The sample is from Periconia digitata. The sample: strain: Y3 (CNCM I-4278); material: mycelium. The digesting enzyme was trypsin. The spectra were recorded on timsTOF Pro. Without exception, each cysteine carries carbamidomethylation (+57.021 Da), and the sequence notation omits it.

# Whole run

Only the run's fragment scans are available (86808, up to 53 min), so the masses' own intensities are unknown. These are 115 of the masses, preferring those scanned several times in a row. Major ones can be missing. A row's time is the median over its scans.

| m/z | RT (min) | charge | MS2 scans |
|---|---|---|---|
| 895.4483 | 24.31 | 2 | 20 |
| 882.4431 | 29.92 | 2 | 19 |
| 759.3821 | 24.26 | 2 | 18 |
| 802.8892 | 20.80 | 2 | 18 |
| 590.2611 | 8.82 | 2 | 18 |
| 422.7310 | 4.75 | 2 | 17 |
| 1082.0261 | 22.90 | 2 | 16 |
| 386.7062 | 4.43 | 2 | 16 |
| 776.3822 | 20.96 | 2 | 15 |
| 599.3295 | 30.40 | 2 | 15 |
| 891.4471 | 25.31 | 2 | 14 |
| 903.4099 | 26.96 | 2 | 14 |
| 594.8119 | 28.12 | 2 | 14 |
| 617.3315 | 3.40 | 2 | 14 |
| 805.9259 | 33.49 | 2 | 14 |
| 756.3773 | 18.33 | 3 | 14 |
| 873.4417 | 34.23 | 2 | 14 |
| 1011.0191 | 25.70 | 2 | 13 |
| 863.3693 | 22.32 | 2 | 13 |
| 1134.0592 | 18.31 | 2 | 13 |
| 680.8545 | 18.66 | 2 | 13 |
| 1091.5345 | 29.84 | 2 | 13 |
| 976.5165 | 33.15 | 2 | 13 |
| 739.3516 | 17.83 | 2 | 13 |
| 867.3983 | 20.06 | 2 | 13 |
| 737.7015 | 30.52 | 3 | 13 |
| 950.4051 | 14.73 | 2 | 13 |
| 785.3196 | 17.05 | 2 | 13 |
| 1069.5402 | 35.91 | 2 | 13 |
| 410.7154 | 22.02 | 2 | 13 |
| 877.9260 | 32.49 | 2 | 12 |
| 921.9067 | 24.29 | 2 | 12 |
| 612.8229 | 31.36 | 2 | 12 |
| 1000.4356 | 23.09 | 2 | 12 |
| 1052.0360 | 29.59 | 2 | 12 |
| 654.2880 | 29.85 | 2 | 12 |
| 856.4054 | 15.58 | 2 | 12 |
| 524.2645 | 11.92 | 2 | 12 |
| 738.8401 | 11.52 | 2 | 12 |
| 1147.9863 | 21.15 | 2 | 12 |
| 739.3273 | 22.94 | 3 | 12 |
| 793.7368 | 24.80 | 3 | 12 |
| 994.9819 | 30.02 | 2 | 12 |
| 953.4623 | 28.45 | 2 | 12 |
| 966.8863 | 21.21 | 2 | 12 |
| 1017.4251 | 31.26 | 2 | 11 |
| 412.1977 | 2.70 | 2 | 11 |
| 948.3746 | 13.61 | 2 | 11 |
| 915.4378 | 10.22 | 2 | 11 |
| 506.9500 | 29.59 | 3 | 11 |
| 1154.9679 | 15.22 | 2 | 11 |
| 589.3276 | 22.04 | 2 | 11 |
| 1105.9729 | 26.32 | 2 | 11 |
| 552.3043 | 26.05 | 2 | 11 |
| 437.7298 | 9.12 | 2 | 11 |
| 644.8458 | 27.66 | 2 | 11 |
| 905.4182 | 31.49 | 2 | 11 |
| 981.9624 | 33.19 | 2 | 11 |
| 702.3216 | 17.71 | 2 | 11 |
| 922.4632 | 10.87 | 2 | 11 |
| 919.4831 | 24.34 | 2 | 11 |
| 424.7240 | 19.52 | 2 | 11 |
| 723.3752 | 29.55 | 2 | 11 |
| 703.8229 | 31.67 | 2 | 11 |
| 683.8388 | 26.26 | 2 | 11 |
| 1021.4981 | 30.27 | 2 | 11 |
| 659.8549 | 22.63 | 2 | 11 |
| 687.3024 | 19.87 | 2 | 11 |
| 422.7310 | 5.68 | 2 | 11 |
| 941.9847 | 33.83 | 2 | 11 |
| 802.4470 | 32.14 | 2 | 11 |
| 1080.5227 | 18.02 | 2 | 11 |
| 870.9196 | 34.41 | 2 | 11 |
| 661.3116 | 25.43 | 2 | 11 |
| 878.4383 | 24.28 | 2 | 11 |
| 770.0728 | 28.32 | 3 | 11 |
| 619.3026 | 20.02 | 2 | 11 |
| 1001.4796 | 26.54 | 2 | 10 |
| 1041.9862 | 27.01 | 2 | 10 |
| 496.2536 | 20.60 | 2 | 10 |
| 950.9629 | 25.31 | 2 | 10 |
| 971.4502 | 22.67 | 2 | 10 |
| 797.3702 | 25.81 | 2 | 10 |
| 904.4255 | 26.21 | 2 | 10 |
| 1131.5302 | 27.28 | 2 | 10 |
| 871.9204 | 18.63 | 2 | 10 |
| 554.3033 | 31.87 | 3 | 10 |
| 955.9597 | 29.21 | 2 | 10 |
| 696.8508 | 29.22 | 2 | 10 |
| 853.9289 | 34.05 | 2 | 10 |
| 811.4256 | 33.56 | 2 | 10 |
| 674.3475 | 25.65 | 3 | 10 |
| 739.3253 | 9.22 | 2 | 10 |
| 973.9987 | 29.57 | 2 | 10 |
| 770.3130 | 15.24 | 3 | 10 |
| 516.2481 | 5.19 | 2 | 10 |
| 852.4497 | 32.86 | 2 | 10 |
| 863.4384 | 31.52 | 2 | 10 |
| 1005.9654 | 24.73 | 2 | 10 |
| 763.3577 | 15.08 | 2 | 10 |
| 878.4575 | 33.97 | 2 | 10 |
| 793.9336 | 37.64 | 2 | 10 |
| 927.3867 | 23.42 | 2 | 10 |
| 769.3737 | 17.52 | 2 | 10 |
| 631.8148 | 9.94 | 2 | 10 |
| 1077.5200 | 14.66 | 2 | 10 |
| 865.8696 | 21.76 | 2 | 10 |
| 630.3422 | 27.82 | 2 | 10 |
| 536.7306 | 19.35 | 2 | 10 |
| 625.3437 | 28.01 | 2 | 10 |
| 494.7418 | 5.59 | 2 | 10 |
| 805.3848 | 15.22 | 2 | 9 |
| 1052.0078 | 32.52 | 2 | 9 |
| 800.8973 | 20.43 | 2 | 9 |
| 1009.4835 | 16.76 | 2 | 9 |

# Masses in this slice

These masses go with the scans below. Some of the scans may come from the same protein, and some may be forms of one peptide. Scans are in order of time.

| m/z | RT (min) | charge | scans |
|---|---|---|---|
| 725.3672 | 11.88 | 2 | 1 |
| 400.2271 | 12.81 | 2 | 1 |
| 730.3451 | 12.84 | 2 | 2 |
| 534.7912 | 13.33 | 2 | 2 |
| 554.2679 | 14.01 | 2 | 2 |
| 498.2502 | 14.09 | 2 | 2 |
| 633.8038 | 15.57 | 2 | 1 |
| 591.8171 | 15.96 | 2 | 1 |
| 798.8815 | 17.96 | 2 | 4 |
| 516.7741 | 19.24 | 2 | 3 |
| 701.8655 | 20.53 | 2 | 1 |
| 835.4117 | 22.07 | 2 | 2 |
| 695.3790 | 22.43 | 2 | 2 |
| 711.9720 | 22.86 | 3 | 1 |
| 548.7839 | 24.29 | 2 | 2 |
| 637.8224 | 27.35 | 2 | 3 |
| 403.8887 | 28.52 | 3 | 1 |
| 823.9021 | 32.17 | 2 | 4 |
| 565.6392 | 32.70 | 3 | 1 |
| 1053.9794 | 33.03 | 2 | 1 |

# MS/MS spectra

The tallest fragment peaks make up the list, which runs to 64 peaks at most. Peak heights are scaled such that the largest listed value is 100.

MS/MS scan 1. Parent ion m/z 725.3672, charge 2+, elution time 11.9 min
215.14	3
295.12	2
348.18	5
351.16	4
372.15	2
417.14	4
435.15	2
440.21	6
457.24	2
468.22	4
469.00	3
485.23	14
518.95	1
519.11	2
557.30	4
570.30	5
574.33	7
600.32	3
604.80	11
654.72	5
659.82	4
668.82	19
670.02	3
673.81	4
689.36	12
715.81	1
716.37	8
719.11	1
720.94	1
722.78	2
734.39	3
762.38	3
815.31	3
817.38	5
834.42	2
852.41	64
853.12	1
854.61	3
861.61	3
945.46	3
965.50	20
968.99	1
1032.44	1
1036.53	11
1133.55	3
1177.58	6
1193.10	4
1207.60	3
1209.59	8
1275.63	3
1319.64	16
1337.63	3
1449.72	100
What each peak is:
| m/z | ion |
|---|---|
| 215.14 | a2 |
| 457.24 | a5 |
| 468.22 | b5-NH3 |
| 485.23 | b5 |
| 557.30 | y5-NH3 |
| 574.33 | y5 |
| 659.82 | y12-H2O^2 |
| 668.82 | y12^2 |
| 689.36 | y6 |
| 716.37 | parent-H2O^2 |
| 834.42 | y7-H2O |
| 852.41 | y7 |
| 965.50 | y8 |
| 1032.44 | b10-H2O |
| 1036.53 | y9 |
| 1133.55 | y10-NH3 |
| 1207.60 | y11 |
| 1275.63 | b12 |
| 1319.64 | y12-NH3 |
| 1449.72 | parent |
Proposed peptide: IEGNAIYDSSKPR
Confidence: almost certain, 99%

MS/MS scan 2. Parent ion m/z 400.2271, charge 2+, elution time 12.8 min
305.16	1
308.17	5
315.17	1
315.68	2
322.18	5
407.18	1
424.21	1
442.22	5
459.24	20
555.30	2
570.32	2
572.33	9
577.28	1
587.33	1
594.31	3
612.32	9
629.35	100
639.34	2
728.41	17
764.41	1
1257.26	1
What each peak is:
| m/z | ion |
|---|---|
| 305.16 | y2-NH3 |
| 308.17 | internal-GLH |
| 315.17 | y5^2 |
| 322.18 | y2 |
| 442.22 | y3-NH3 |
| 459.24 | y3 |
| 555.30 | y4-NH3 |
| 572.33 | y4 |
| 612.32 | y5-NH3 |
| 629.35 | y5 |
| 728.41 | y6 |
Proposed peptide: AVGLHFR
Confidence: almost certain, 99%

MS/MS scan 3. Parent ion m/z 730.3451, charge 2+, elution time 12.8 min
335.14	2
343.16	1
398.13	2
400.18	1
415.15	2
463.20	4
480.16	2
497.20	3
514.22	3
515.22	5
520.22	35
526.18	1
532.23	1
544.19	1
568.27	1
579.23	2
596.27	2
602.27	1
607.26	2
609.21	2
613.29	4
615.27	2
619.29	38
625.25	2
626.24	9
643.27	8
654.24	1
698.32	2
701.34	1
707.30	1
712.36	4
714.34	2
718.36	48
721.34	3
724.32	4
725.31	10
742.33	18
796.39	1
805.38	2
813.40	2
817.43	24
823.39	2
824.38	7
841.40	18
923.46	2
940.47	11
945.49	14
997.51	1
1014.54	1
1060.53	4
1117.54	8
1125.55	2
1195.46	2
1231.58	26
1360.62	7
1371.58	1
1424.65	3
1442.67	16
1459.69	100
What each peak is:
| m/z | ion |
|---|---|
| 343.16 | b3 |
| 400.18 | b4 |
| 463.20 | y3 |
| 497.20 | b5-H2O |
| 520.22 | y4 |
| 602.27 | y5-NH3 |
| 615.27 | a6 |
| 619.29 | y5 |
| 625.25 | b6-H2O |
| 626.24 | b6-NH3 |
| 643.27 | b6 |
| 701.34 | y6-NH3 |
| 718.36 | y6 |
| 721.34 | parent-H2O^2 |
| 724.32 | b7-H2O |
| 725.31 | b7-NH3 |
| 742.33 | b7 |
| 813.40 | a8 |
| 817.43 | y7 |
| 823.39 | b8-H2O |
| 824.38 | b8-NH3 |
| 841.40 | b8 |
| 940.47 | b9 |
| 945.49 | y8 |
| 1060.53 | y9 |
| 1117.54 | y10 |
| 1125.55 | b11 |
| 1231.58 | y11 |
| 1360.62 | y12 |
| 1459.69 | parent |
Proposed peptide: VENGDQVVVGQCR
Confidence: almost certain, 99%

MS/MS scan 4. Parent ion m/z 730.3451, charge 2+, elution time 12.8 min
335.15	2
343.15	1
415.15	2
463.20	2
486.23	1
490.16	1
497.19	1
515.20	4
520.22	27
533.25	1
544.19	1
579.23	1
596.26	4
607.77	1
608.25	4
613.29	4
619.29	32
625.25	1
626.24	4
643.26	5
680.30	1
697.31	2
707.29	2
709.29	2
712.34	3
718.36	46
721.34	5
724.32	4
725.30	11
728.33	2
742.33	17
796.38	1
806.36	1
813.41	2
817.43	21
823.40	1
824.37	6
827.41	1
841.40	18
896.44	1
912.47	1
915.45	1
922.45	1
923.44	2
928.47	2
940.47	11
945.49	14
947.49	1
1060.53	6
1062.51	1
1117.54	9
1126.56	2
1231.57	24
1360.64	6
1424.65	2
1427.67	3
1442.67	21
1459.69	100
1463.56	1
Same precursor as scan 3 and at about the same time. The peaks in common include scan 3's y3, y4, y5, y6, y7, y8, y10 and y11.
What each peak is:
| m/z | ion |
|---|---|
| 335.15 | y2 |
| 343.15 | b3 |
| 415.15 | internal-NGDQ |
| 463.20 | y3 |
| 497.19 | b5-H2O |
| 515.20 | b5 |
| 520.22 | y4 |
| 607.77 | y11-NH3^2 |
| 619.29 | y5 |
| 625.25 | b6-H2O |
| 626.24 | b6-NH3 |
| 643.26 | b6 |
| 718.36 | y6 |
| 721.34 | parent-H2O^2 |
| 724.32 | b7-H2O |
| 725.30 | b7-NH3 |
| 742.33 | b7 |
| 817.43 | y7 |
| 823.40 | b8-H2O |
| 824.37 | b8-NH3 |
| 841.40 | b8 |
| 912.47 | a9 |
| 922.45 | b9-H2O |
| 923.44 | b9-NH3 |
| 928.47 | y8-NH3 |
| 940.47 | b9 |
| 945.49 | y8 |
| 1117.54 | y10 |
| 1231.57 | y11 |
| 1459.69 | parent |
Proposed peptide: VENGDQVVVGQCR
Confidence: almost certain, 99%

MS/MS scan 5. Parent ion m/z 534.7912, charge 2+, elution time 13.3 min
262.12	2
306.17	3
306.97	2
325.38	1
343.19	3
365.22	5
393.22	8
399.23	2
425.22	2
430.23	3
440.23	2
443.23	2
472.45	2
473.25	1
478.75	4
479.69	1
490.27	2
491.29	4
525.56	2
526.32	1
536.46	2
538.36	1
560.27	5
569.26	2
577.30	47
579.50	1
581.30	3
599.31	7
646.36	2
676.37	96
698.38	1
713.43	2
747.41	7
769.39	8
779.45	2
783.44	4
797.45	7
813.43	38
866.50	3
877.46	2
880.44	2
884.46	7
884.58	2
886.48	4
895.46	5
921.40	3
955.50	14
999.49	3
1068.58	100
What each peak is:
| m/z | ion |
|---|---|
| 393.22 | b4 |
| 473.25 | y4-NH3 |
| 490.27 | y4 |
| 560.27 | y5-NH3 |
| 577.30 | y5 |
| 676.37 | b7 |
| 747.41 | b8 |
| 813.43 | y7 |
| 884.46 | y8 |
| 955.50 | y9 |
| 1068.58 | parent |
Proposed peptide: LAAHVSPAFR
Confidence: almost certain, 99%

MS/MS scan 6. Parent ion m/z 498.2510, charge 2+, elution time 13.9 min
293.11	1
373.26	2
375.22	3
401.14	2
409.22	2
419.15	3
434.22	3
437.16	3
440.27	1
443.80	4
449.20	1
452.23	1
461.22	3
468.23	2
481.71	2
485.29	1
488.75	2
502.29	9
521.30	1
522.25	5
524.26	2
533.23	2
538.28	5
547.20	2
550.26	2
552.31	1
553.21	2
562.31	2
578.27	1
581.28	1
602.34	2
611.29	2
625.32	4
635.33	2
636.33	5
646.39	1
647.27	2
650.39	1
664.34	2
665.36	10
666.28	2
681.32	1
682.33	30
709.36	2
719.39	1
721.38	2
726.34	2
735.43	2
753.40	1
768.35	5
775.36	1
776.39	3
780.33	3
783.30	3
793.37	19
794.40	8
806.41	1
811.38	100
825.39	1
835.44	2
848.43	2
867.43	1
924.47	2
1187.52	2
What each peak is:
| m/z | ion |
|---|---|
| 375.22 | y3 |
| 437.16 | internal-EGSY |
| 538.28 | y4 |
| 625.32 | y5 |
| 664.34 | y6-H2O |
| 682.33 | y6 |
| 793.37 | y7-H2O |
| 811.38 | y7 |
| 924.47 | y8 |
Proposed peptide: AIEGSYIDK
Confidence: almost certain, 99%

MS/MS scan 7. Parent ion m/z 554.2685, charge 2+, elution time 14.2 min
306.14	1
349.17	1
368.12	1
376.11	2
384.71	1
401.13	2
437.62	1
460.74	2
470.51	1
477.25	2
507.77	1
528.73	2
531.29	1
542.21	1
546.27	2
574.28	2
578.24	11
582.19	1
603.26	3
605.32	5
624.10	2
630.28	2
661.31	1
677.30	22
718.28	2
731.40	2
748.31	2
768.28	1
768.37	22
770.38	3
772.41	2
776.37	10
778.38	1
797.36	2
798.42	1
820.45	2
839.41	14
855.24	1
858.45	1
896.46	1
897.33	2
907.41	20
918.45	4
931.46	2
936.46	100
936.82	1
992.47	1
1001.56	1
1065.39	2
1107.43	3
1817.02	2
What each peak is:
| m/z | ion |
|---|---|
| 349.17 | y3 |
| 578.24 | y6 |
| 677.30 | y7 |
| 776.37 | y8 |
| 907.41 | y9 |
Proposed peptide: TVMVVGGDSDK
Confidence: almost certain, 99%

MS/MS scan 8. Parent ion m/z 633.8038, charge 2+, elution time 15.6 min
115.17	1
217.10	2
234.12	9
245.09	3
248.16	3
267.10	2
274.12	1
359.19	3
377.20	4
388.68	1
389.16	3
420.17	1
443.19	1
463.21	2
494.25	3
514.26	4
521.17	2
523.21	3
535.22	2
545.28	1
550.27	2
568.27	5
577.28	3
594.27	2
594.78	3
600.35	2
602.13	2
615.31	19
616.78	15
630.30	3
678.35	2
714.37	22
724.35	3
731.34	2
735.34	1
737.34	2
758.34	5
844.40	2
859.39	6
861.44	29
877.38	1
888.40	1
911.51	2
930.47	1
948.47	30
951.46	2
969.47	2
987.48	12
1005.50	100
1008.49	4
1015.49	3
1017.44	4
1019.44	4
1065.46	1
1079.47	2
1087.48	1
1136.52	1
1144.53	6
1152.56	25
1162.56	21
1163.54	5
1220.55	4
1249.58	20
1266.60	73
What each peak is:
| m/z | ion |
|---|---|
| 234.12 | a2 |
| 245.09 | b2-NH3 |
| 248.16 | y2 |
| 359.19 | y3-H2O |
| 377.20 | y3 |
| 494.25 | y9-H2O^2 |
| 514.26 | y4 |
| 535.22 | b5-H2O |
| 568.27 | y10-NH3^2 |
| 615.31 | y5 |
| 714.37 | y6 |
| 735.34 | b7-H2O |
| 844.40 | y7-NH3 |
| 861.44 | y7 |
| 930.47 | y8-H2O |
| 948.47 | y8 |
| 987.48 | y9-H2O |
| 1005.50 | y9 |
| 1019.44 | b9 |
| 1152.56 | y10 |
| 1266.60 | parent |
Proposed peptide: NFGSFVTHETK
Confidence: almost certain, 99%

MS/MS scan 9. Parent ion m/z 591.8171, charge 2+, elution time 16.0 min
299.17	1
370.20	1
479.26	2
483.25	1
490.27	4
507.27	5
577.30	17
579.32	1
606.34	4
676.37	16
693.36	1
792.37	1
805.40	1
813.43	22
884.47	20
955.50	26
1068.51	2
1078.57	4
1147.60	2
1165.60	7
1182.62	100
Against scan 5, this peptide measures about 114.05 Da heavier. Recurring here: scan 5's y4, y5, y7, y8 and y9. Shifted by that mass: scan 5's b4 to 507.27 (b5 here).
What each peak is:
| m/z | ion |
|---|---|
| 299.17 | b3 |
| 370.20 | b4 |
| 490.27 | y4 |
| 507.27 | b5 |
| 577.30 | y5 |
| 606.34 | b6 |
| 676.37 | y6 |
| 693.36 | b7 |
| 813.43 | y7 |
| 884.47 | y8 |
| 955.50 | y9 |
| 1182.62 | parent |
Proposed peptide: NLAAHVSPAFR
Confidence: almost certain, 99%

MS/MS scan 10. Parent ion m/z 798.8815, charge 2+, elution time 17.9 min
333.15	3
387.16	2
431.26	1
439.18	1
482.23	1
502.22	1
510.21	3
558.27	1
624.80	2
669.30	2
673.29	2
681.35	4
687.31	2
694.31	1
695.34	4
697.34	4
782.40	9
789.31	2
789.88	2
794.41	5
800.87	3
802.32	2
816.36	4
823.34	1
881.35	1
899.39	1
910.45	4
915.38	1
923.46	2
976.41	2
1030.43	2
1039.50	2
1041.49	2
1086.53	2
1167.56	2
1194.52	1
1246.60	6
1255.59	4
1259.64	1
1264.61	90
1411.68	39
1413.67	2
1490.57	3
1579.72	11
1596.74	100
What each peak is:
| m/z | ion |
|---|---|
| 333.15 | b3 |
| 431.26 | y4 |
| 502.22 | internal-FPQE |
| 558.27 | b5 |
| 669.30 | b6-H2O |
| 681.35 | y6 |
| 687.31 | b6 |
| 697.34 | y12-H2O^2 |
| 782.40 | y7 |
| 789.88 | parent-H2O^2 |
| 899.39 | b8-NH3 |
| 910.45 | y8 |
| 1039.50 | y9 |
| 1167.56 | y10 |
| 1246.60 | y11-H2O |
| 1264.61 | y11 |
| 1411.68 | y12 |
Proposed peptide: ANFPQEQTSYNVAK
Confidence: almost certain, 99%

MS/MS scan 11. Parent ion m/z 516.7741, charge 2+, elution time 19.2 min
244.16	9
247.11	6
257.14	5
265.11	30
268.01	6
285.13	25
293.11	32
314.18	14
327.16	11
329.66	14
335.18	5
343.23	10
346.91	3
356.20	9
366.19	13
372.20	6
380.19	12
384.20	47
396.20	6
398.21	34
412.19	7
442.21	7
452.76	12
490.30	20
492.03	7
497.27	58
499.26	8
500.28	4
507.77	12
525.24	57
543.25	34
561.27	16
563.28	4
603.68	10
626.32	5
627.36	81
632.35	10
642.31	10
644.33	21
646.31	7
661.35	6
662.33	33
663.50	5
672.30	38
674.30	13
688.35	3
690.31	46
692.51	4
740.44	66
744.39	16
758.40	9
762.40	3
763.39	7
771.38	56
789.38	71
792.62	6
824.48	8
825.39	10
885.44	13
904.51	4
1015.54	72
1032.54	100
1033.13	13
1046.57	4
What each peak is:
| m/z | ion |
|---|---|
| 244.16 | y2 |
| 257.14 | internal-HF-CO |
| 265.11 | a2 |
| 285.13 | internal-HF |
| 293.11 | b2 |
| 314.18 | y5^2 |
| 343.23 | y3 |
| 398.21 | internal-LHF |
| 507.77 | parent-H2O^2 |
| 525.24 | b4-H2O |
| 543.25 | b4 |
| 561.27 | internal-YLHF |
| 627.36 | y5 |
| 672.30 | b5-H2O |
| 690.31 | b5 |
| 740.44 | y6 |
| 771.38 | b6-H2O |
| 789.38 | b6 |
| 1032.54 | parent |
Proposed peptide: EYLHFVPK
Confidence: almost certain, 99%

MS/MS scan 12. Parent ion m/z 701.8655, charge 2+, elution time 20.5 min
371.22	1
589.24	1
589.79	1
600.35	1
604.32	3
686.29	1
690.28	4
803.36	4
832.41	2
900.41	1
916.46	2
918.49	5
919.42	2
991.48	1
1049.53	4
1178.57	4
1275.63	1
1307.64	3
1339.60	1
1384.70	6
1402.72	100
What each peak is:
| m/z | ion |
|---|---|
| 589.24 | y6 |
| 690.28 | y7 |
| 803.36 | y8 |
| 916.46 | y9 |
Proposed peptide: KTGSLIITASMSGH
Confidence: highly likely, 90%

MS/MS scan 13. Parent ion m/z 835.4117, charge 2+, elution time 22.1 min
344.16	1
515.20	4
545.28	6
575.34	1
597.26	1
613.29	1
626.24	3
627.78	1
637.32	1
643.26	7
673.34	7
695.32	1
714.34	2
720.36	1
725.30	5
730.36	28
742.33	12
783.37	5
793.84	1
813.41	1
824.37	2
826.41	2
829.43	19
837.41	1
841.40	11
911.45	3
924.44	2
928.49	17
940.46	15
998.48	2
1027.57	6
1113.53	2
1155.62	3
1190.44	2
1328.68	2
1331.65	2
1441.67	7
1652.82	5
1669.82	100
Compared with scan 3, the neutral mass is about 210.13 Da heavier. Shared peaks include scan 3's b6, b7, b8 and b9. Shifted by that mass: scan 3's y3 to 673.34 (y5 here), y4 to 730.36 (y6 here), y5 to 829.43 (y7 here), y6 to 928.49 (y8 here), y7 to 1027.57 (y9 here).
What each peak is:
| m/z | ion |
|---|---|
| 515.20 | b5 |
| 545.28 | y4 |
| 626.24 | b6-NH3 |
| 643.26 | b6 |
| 673.34 | y5 |
| 714.34 | a7 |
| 725.30 | b7-NH3 |
| 730.36 | y6 |
| 742.33 | b7 |
| 824.37 | b8-NH3 |
| 826.41 | parent-H2O^2 |
| 829.43 | y7 |
| 841.40 | b8 |
| 911.45 | y8-NH3 |
| 928.49 | y8 |
| 940.46 | b9 |
| 1027.57 | y9 |
| 1155.62 | y10 |
| 1441.67 | b13 |
| 1669.82 | parent |
Proposed peptide: VENGDQVVVGQCRPL
Confidence: almost certain, 99%

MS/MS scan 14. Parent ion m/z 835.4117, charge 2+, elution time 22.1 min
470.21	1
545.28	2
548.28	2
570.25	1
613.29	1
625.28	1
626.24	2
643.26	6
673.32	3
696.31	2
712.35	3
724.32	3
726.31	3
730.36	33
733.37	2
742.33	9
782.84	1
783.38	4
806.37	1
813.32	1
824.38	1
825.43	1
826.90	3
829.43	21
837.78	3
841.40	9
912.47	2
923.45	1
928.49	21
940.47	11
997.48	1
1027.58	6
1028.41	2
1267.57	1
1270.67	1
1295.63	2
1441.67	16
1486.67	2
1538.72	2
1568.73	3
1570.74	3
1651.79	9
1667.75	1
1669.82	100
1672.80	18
The same precursor as scan 13 and at about the same time. Shared peaks include that scan's b8, b9, b13, y4, y6, y7, y8 and y9.
What each peak is:
| m/z | ion |
|---|---|
| 545.28 | y4 |
| 626.24 | b6-NH3 |
| 643.26 | b6 |
| 712.35 | b13-H2O^2 |
| 724.32 | b7-H2O |
| 730.36 | y6 |
| 742.33 | b7 |
| 824.38 | b8-NH3 |
| 826.90 | parent-NH3^2 |
| 829.43 | y7 |
| 841.40 | b8 |
| 912.47 | a9 |
| 923.45 | b9-NH3 |
| 928.49 | y8 |
| 940.47 | b9 |
| 997.48 | b10 |
| 1027.58 | y9 |
| 1267.57 | b12-H2O |
| 1441.67 | b13 |
| 1538.72 | b14 |
| 1570.74 | y14 |
| 1669.82 | parent |
Proposed peptide: VENGDQVVVGQCRPL
Confidence: almost certain, 99%

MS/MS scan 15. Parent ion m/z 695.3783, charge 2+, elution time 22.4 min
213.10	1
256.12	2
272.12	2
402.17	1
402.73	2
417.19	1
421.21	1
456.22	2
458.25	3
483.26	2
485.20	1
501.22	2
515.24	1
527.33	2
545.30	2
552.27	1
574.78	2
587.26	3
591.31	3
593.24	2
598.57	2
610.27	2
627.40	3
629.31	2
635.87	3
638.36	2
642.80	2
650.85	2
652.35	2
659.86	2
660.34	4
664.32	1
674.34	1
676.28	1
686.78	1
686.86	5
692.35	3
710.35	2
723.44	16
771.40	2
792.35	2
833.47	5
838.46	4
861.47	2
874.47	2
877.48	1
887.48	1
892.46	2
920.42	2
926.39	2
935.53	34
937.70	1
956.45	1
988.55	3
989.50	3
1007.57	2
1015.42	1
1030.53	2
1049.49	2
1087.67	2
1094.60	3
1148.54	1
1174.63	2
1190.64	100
What each peak is:
| m/z | ion |
|---|---|
| 527.33 | y5 |
| 552.27 | b6 |
| 650.85 | y13-H2O^2 |
| 659.86 | y13^2 |
| 686.86 | parent-NH3^2 |
| 723.44 | y7 |
| 838.46 | y8 |
| 935.53 | y9 |
| 988.55 | y10-H2O |
| 1190.64 | y12 |
Proposed peptide: AQPSAPDPVAAPLR
Confidence: about even, 55%
Other candidates: none of these [about even, 45%]

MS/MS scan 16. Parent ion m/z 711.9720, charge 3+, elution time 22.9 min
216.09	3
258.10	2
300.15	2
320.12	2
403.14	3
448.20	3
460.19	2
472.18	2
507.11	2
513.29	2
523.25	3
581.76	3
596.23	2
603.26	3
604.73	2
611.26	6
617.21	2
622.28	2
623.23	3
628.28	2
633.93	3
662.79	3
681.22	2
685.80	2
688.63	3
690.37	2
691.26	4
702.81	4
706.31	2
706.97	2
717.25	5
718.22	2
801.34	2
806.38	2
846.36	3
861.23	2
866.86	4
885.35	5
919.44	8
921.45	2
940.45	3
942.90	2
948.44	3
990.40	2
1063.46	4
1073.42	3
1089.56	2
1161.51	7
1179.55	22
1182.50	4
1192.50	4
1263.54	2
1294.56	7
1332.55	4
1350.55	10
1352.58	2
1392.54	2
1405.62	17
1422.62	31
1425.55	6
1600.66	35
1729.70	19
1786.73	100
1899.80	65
What each peak is:
| m/z | ion |
|---|---|
| 216.09 | y4-NH3^2 |
| 300.15 | internal-LGE |
| 448.20 | y4 |
| 611.26 | y5 |
| 885.35 | y16-NH3^2 |
| 948.44 | y8 |
| 1063.46 | y9 |
| 1192.50 | y10 |
| 1263.54 | y11 |
| 1332.55 | y12-H2O |
| 1350.55 | y12 |
| 1392.54 | b13-H2O |
| 1600.66 | y14 |
| 1729.70 | y15 |
| 1786.73 | y16 |
| 1899.80 | y17 |
Proposed peptide: AYLGESYSAEDSHLYEDGK
Confidence: almost certain, 99%

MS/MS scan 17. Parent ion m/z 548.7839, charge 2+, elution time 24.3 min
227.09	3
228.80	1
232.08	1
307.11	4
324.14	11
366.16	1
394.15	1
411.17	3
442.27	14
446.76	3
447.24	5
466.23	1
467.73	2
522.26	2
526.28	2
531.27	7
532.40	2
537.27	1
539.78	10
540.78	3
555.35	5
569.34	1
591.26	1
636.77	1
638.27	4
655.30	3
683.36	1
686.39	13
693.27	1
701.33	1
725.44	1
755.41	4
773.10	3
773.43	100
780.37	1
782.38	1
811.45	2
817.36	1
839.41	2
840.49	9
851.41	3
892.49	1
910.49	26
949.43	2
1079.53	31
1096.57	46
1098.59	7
What each peak is:
| m/z | ion |
|---|---|
| 324.14 | b2 |
| 411.17 | b3 |
| 442.27 | y4 |
| 539.78 | parent-H2O^2 |
| 555.35 | y5 |
| 655.30 | b5 |
| 686.39 | y6 |
| 755.41 | y7-H2O |
| 773.43 | y7 |
| 910.49 | y8 |
Proposed peptide: WHSMIPLGR
Confidence: almost certain, 99%

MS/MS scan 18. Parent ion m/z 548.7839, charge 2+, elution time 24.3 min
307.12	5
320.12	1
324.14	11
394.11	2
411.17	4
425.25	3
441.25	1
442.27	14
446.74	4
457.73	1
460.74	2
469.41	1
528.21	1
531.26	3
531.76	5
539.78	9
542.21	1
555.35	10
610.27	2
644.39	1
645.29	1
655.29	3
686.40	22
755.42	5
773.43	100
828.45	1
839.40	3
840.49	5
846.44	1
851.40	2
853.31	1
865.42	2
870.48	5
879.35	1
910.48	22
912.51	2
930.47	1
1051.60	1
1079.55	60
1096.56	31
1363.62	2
Same precursor as scan 17 and at about the same time. Shared peaks include scan 17's b2, b3, b5, y4, y5, y6, y7 and y8.
What each peak is:
| m/z | ion |
|---|---|
| 324.14 | b2 |
| 411.17 | b3 |
| 425.25 | y4-NH3 |
| 442.27 | y4 |
| 446.74 | y8-H2O^2 |
| 539.78 | parent-H2O^2 |
| 542.21 | b4 |
| 555.35 | y5 |
| 655.29 | b5 |
| 686.40 | y6 |
| 755.42 | y7-H2O |
| 773.43 | y7 |
| 865.42 | b7 |
| 910.48 | y8 |
| 1096.56 | parent |
Proposed peptide: WHSMIPLGR
Confidence: almost certain, 99%

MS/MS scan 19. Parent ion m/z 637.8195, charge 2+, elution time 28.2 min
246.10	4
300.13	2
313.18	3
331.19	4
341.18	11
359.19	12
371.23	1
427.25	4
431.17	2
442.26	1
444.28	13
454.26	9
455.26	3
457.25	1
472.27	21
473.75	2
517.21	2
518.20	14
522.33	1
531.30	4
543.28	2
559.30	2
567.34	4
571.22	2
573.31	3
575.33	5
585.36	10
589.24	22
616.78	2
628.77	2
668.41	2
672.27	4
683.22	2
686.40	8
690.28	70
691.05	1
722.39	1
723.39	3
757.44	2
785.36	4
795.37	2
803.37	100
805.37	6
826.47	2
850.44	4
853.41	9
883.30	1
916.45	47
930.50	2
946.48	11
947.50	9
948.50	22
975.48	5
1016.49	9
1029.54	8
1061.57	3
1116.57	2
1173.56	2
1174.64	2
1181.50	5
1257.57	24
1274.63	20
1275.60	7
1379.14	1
Compared with scan 12, this peptide measures about 128.09 Da lighter. Recurring here: that scan's y6, y7, y8 and y9.
What each peak is:
| m/z | ion |
|---|---|
| 246.10 | b3 |
| 300.13 | y3 |
| 331.19 | a4 |
| 341.18 | b4-H2O |
| 359.19 | b4 |
| 431.17 | y4 |
| 444.28 | a5 |
| 454.26 | b5-H2O |
| 472.27 | b5 |
| 518.20 | y5 |
| 567.34 | b6-H2O |
| 571.22 | y6-H2O |
| 585.36 | b6 |
| 589.24 | y6 |
| 672.27 | y7-H2O |
| 686.40 | b7 |
| 690.28 | y7 |
| 757.44 | b8 |
| 785.36 | y8-H2O |
| 803.37 | y8 |
| 826.47 | b9-H2O |
| 916.45 | y9 |
| 1029.54 | y10 |
| 1116.57 | y11 |
| 1274.63 | parent |
Proposed peptide: TGSLIITASMSGH
Confidence: almost certain, 99%

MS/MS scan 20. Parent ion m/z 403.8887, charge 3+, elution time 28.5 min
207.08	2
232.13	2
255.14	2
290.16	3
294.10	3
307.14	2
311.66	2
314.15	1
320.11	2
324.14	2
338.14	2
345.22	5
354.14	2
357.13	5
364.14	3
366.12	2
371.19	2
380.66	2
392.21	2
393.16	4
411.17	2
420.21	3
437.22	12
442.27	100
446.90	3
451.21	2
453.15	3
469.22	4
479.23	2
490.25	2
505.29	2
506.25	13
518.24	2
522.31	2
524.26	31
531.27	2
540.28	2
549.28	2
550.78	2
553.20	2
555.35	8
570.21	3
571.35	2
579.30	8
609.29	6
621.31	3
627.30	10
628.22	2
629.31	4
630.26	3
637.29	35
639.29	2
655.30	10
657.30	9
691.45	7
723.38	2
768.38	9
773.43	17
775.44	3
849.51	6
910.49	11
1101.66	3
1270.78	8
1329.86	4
Relative to scan 17, the neutral mass is about 113.09 Da heavier. Recurring here: scan 17's y4, y5, y7 and y8. Moved by the same mass: that scan's b2 to 437.22 (b3 here), b3 to 524.26 (b4 here), b5 to 768.38 (b6 here).
What each peak is:
| m/z | ion |
|---|---|
| 232.13 | y2 |
| 345.22 | y3 |
| 393.16 | internal-WHS-H2O |
| 411.17 | internal-WHS |
| 437.22 | b3 |
| 442.27 | y4 |
| 469.22 | internal-HSMI |
| 506.25 | b4-H2O |
| 524.26 | b4 |
| 555.35 | y5 |
| 627.30 | a5 |
| 637.29 | b5-H2O |
| 655.30 | b5 |
| 768.38 | b6 |
| 773.43 | y7 |
| 910.49 | y8 |
Proposed peptide: LWHSMIPLGR
Confidence: almost certain, 99%

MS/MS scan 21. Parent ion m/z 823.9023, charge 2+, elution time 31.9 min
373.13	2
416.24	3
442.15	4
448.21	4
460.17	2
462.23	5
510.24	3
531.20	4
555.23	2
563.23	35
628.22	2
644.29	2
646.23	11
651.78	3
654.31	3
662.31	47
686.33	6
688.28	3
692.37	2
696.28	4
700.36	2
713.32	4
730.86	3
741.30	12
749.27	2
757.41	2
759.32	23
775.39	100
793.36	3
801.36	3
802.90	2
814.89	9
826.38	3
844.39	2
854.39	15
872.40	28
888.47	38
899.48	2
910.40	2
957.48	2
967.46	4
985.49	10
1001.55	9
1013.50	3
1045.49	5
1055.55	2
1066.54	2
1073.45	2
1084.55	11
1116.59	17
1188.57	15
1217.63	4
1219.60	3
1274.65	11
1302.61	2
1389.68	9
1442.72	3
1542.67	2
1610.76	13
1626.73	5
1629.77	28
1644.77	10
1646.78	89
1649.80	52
What each peak is:
| m/z | ion |
|---|---|
| 448.21 | y4 |
| 531.20 | b6 |
| 563.23 | y5 |
| 628.22 | b7-H2O |
| 644.29 | y6-H2O |
| 646.23 | b7 |
| 662.31 | y6 |
| 686.33 | y13-H2O^2 |
| 730.86 | y14^2 |
| 741.30 | b8-H2O |
| 759.32 | b8 |
| 775.39 | y7 |
| 814.89 | parent-H2O^2 |
| 854.39 | b9-H2O |
| 872.40 | b9 |
| 888.47 | y8 |
| 967.46 | b10-H2O |
| 985.49 | b10 |
| 1001.55 | y9 |
| 1066.54 | b11-H2O |
| 1084.55 | b11 |
| 1116.59 | y10 |
| 1217.63 | y11 |
| 1274.65 | y12 |
| 1389.68 | y13 |
| 1442.72 | y14-H2O |
| 1646.78 | parent |
Proposed peptide: ADADGTDLILVDTGDR
Confidence: highly likely, 90%

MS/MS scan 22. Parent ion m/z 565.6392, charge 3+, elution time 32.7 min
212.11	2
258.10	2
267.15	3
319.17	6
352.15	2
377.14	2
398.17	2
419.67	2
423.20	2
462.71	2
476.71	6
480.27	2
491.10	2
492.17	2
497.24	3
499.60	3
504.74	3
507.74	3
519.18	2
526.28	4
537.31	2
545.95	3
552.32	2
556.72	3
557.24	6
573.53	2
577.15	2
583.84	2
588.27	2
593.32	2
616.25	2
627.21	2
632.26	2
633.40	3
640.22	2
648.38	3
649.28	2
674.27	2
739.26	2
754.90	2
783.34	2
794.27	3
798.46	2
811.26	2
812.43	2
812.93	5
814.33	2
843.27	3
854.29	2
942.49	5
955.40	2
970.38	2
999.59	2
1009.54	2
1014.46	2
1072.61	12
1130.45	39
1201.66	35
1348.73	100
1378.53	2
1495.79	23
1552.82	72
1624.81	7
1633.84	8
What each peak is:
| m/z | ion |
|---|---|
| 480.27 | y8^2 |
| 537.31 | internal-PVRPS |
| 812.43 | y14^2 |
| 1072.61 | y9 |
| 1201.66 | y10 |
| 1348.73 | y11 |
| 1495.79 | y12 |
| 1552.82 | y13 |
Proposed peptide: AAGFFEITPVRPSFR
Confidence: highly likely, 85%
Other candidates: none of these [less likely, 15%]

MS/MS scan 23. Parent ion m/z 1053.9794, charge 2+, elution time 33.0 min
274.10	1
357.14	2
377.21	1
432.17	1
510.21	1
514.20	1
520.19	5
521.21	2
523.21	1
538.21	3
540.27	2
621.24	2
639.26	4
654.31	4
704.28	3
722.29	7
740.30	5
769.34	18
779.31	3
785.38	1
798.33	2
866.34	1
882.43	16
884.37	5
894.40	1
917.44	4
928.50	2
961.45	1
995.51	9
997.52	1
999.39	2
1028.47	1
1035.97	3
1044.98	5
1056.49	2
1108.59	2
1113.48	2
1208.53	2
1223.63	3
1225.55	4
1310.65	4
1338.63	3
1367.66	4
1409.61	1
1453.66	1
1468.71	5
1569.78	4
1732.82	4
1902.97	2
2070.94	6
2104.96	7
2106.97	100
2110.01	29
What each peak is:
| m/z | ion |
|---|---|
| 274.10 | b3 |
| 357.14 | b4-H2O |
| 377.21 | y3 |
| 510.21 | a5 |
| 520.19 | b5-H2O |
| 538.21 | b5 |
| 540.27 | y4 |
| 621.24 | b6-H2O |
| 639.26 | b6 |
| 654.31 | y6 |
| 722.29 | b7-H2O |
| 740.30 | b7 |
| 769.34 | y7 |
| 779.31 | b8-H2O |
| 785.38 | y15^2 |
| 866.34 | b9-H2O |
| 882.43 | y8 |
| 884.37 | b9 |
| 917.44 | y17^2 |
| 995.51 | y9 |
| 999.39 | b10 |
| 1044.98 | parent-H2O^2 |
| 1108.59 | y10 |
| 1223.63 | y11 |
| 1225.55 | b12 |
| 1310.65 | y12 |
| 1338.63 | b13 |
| 1367.66 | y13 |
| 1453.66 | b14 |
| 1468.71 | y14 |
| 1569.78 | y15 |
| 1732.82 | y16 |
| 2106.97 | parent |
Proposed peptide: DASTYTTGSDLLIDGGYTTR
Confidence: almost certain, 99%

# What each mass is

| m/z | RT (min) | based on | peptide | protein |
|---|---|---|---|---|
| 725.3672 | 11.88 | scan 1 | IEGNAIYDSSKPR | Calcineurin-like phosphoesterase domain-containing protein (A0A9W4UQM9) |
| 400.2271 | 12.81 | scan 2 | AVGLHFR | NADP-dependent mannitol dehydrogenase (A0A9W4U528) |
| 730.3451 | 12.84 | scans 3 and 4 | VENGDQVVVGQCR | Small ribosomal subunit protein uS17 N-terminal domain-containing protein (A0A9W4ULL6) |
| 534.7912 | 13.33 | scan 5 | LAAHVSPAFR | Small ribosomal subunit protein uS17 N-terminal domain-containing protein (A0A9W4ULL6) |
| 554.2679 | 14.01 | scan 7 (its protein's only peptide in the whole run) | TVMVVGGDSDK | Cat eye syndrome critical region protein 5 (A0A9W4XMS7) (rests on one peptide) |
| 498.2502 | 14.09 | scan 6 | AIEGSYIDK | Small ribosomal subunit protein uS17 N-terminal domain-containing protein (A0A9W4ULL6) |
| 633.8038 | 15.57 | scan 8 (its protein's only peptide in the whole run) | NFGSFVTHETK | Dynein light chain (A0A9W4UM83) (rests on one peptide) |
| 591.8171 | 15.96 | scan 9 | NLAAHVSPAFR | Small ribosomal subunit protein uS17 N-terminal domain-containing protein (A0A9W4ULL6) |
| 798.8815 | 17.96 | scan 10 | ANFPQEQTSYNVAK | NADP-dependent mannitol dehydrogenase (A0A9W4U528) |
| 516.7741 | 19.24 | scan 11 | EYLHFVPK | Small ribosomal subunit protein uS17 N-terminal domain-containing protein (A0A9W4ULL6) |
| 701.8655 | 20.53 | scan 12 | KTGSLIITASMSGH | NADP-dependent mannitol dehydrogenase (A0A9W4U528) |
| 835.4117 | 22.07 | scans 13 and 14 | VENGDQVVVGQCRPL | Small ribosomal subunit protein uS17 N-terminal domain-containing protein (A0A9W4ULL6) |
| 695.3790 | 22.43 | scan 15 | AQPSAPDPVAAPLR (uncertain) | Calcineurin-like phosphoesterase domain-containing protein (A0A9W4UQM9), if the peptide is right |
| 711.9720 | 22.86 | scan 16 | AYLGESYSAEDSHLYEDGK | Calcineurin-like phosphoesterase domain-containing protein (A0A9W4UQM9) |
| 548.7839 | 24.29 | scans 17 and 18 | WHSMIPLGR | NADP-dependent mannitol dehydrogenase (A0A9W4U528) |
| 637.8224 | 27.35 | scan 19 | TGSLIITASMSGH | NADP-dependent mannitol dehydrogenase (A0A9W4U528) |
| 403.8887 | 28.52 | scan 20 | LWHSMIPLGR | NADP-dependent mannitol dehydrogenase (A0A9W4U528) |
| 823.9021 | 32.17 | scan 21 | ADADGTDLILVDTGDR | Calcineurin-like phosphoesterase domain-containing protein (A0A9W4UQM9) |
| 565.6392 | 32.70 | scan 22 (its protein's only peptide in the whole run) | AAGFFEITPVRPSFR | Amino acid transporter transmembrane domain-containing protein (A0A9W4XIM2) (rests on one peptide) |
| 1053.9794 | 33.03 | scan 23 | DASTYTTGSDLLIDGGYTTR | NADP-dependent mannitol dehydrogenase (A0A9W4U528) |

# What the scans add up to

- Scans 1, 16 and 21: 3 peptides of Calcineurin-like phosphoesterase domain-containing protein (PDIGIT_LOCUS13526, A0A9W4UQM9). These scans cover residues 77-105 and 629-647 of its 676 residues. Scan 15 may belong here too.
- Scans 2, 10, 12, 17, 18, 19, 20 and 23: 7 peptides of NADP-dependent mannitol dehydrogenase (PDIGIT_LOCUS2583, A0A9W4U528). These scans cover residues 141-147, 150-163, 165-178, 221-230 and 247-266 of its 266 residues.
- Scans 3, 4, 5, 6, 9, 11, 13 and 14: 6 peptides of Small ribosomal subunit protein uS17 N-terminal domain-containing protein (PDIGIT_LOCUS10687, A0A9W4ULL6). These scans cover residues 51-59, 92-99 and 109-134 of its 159 residues.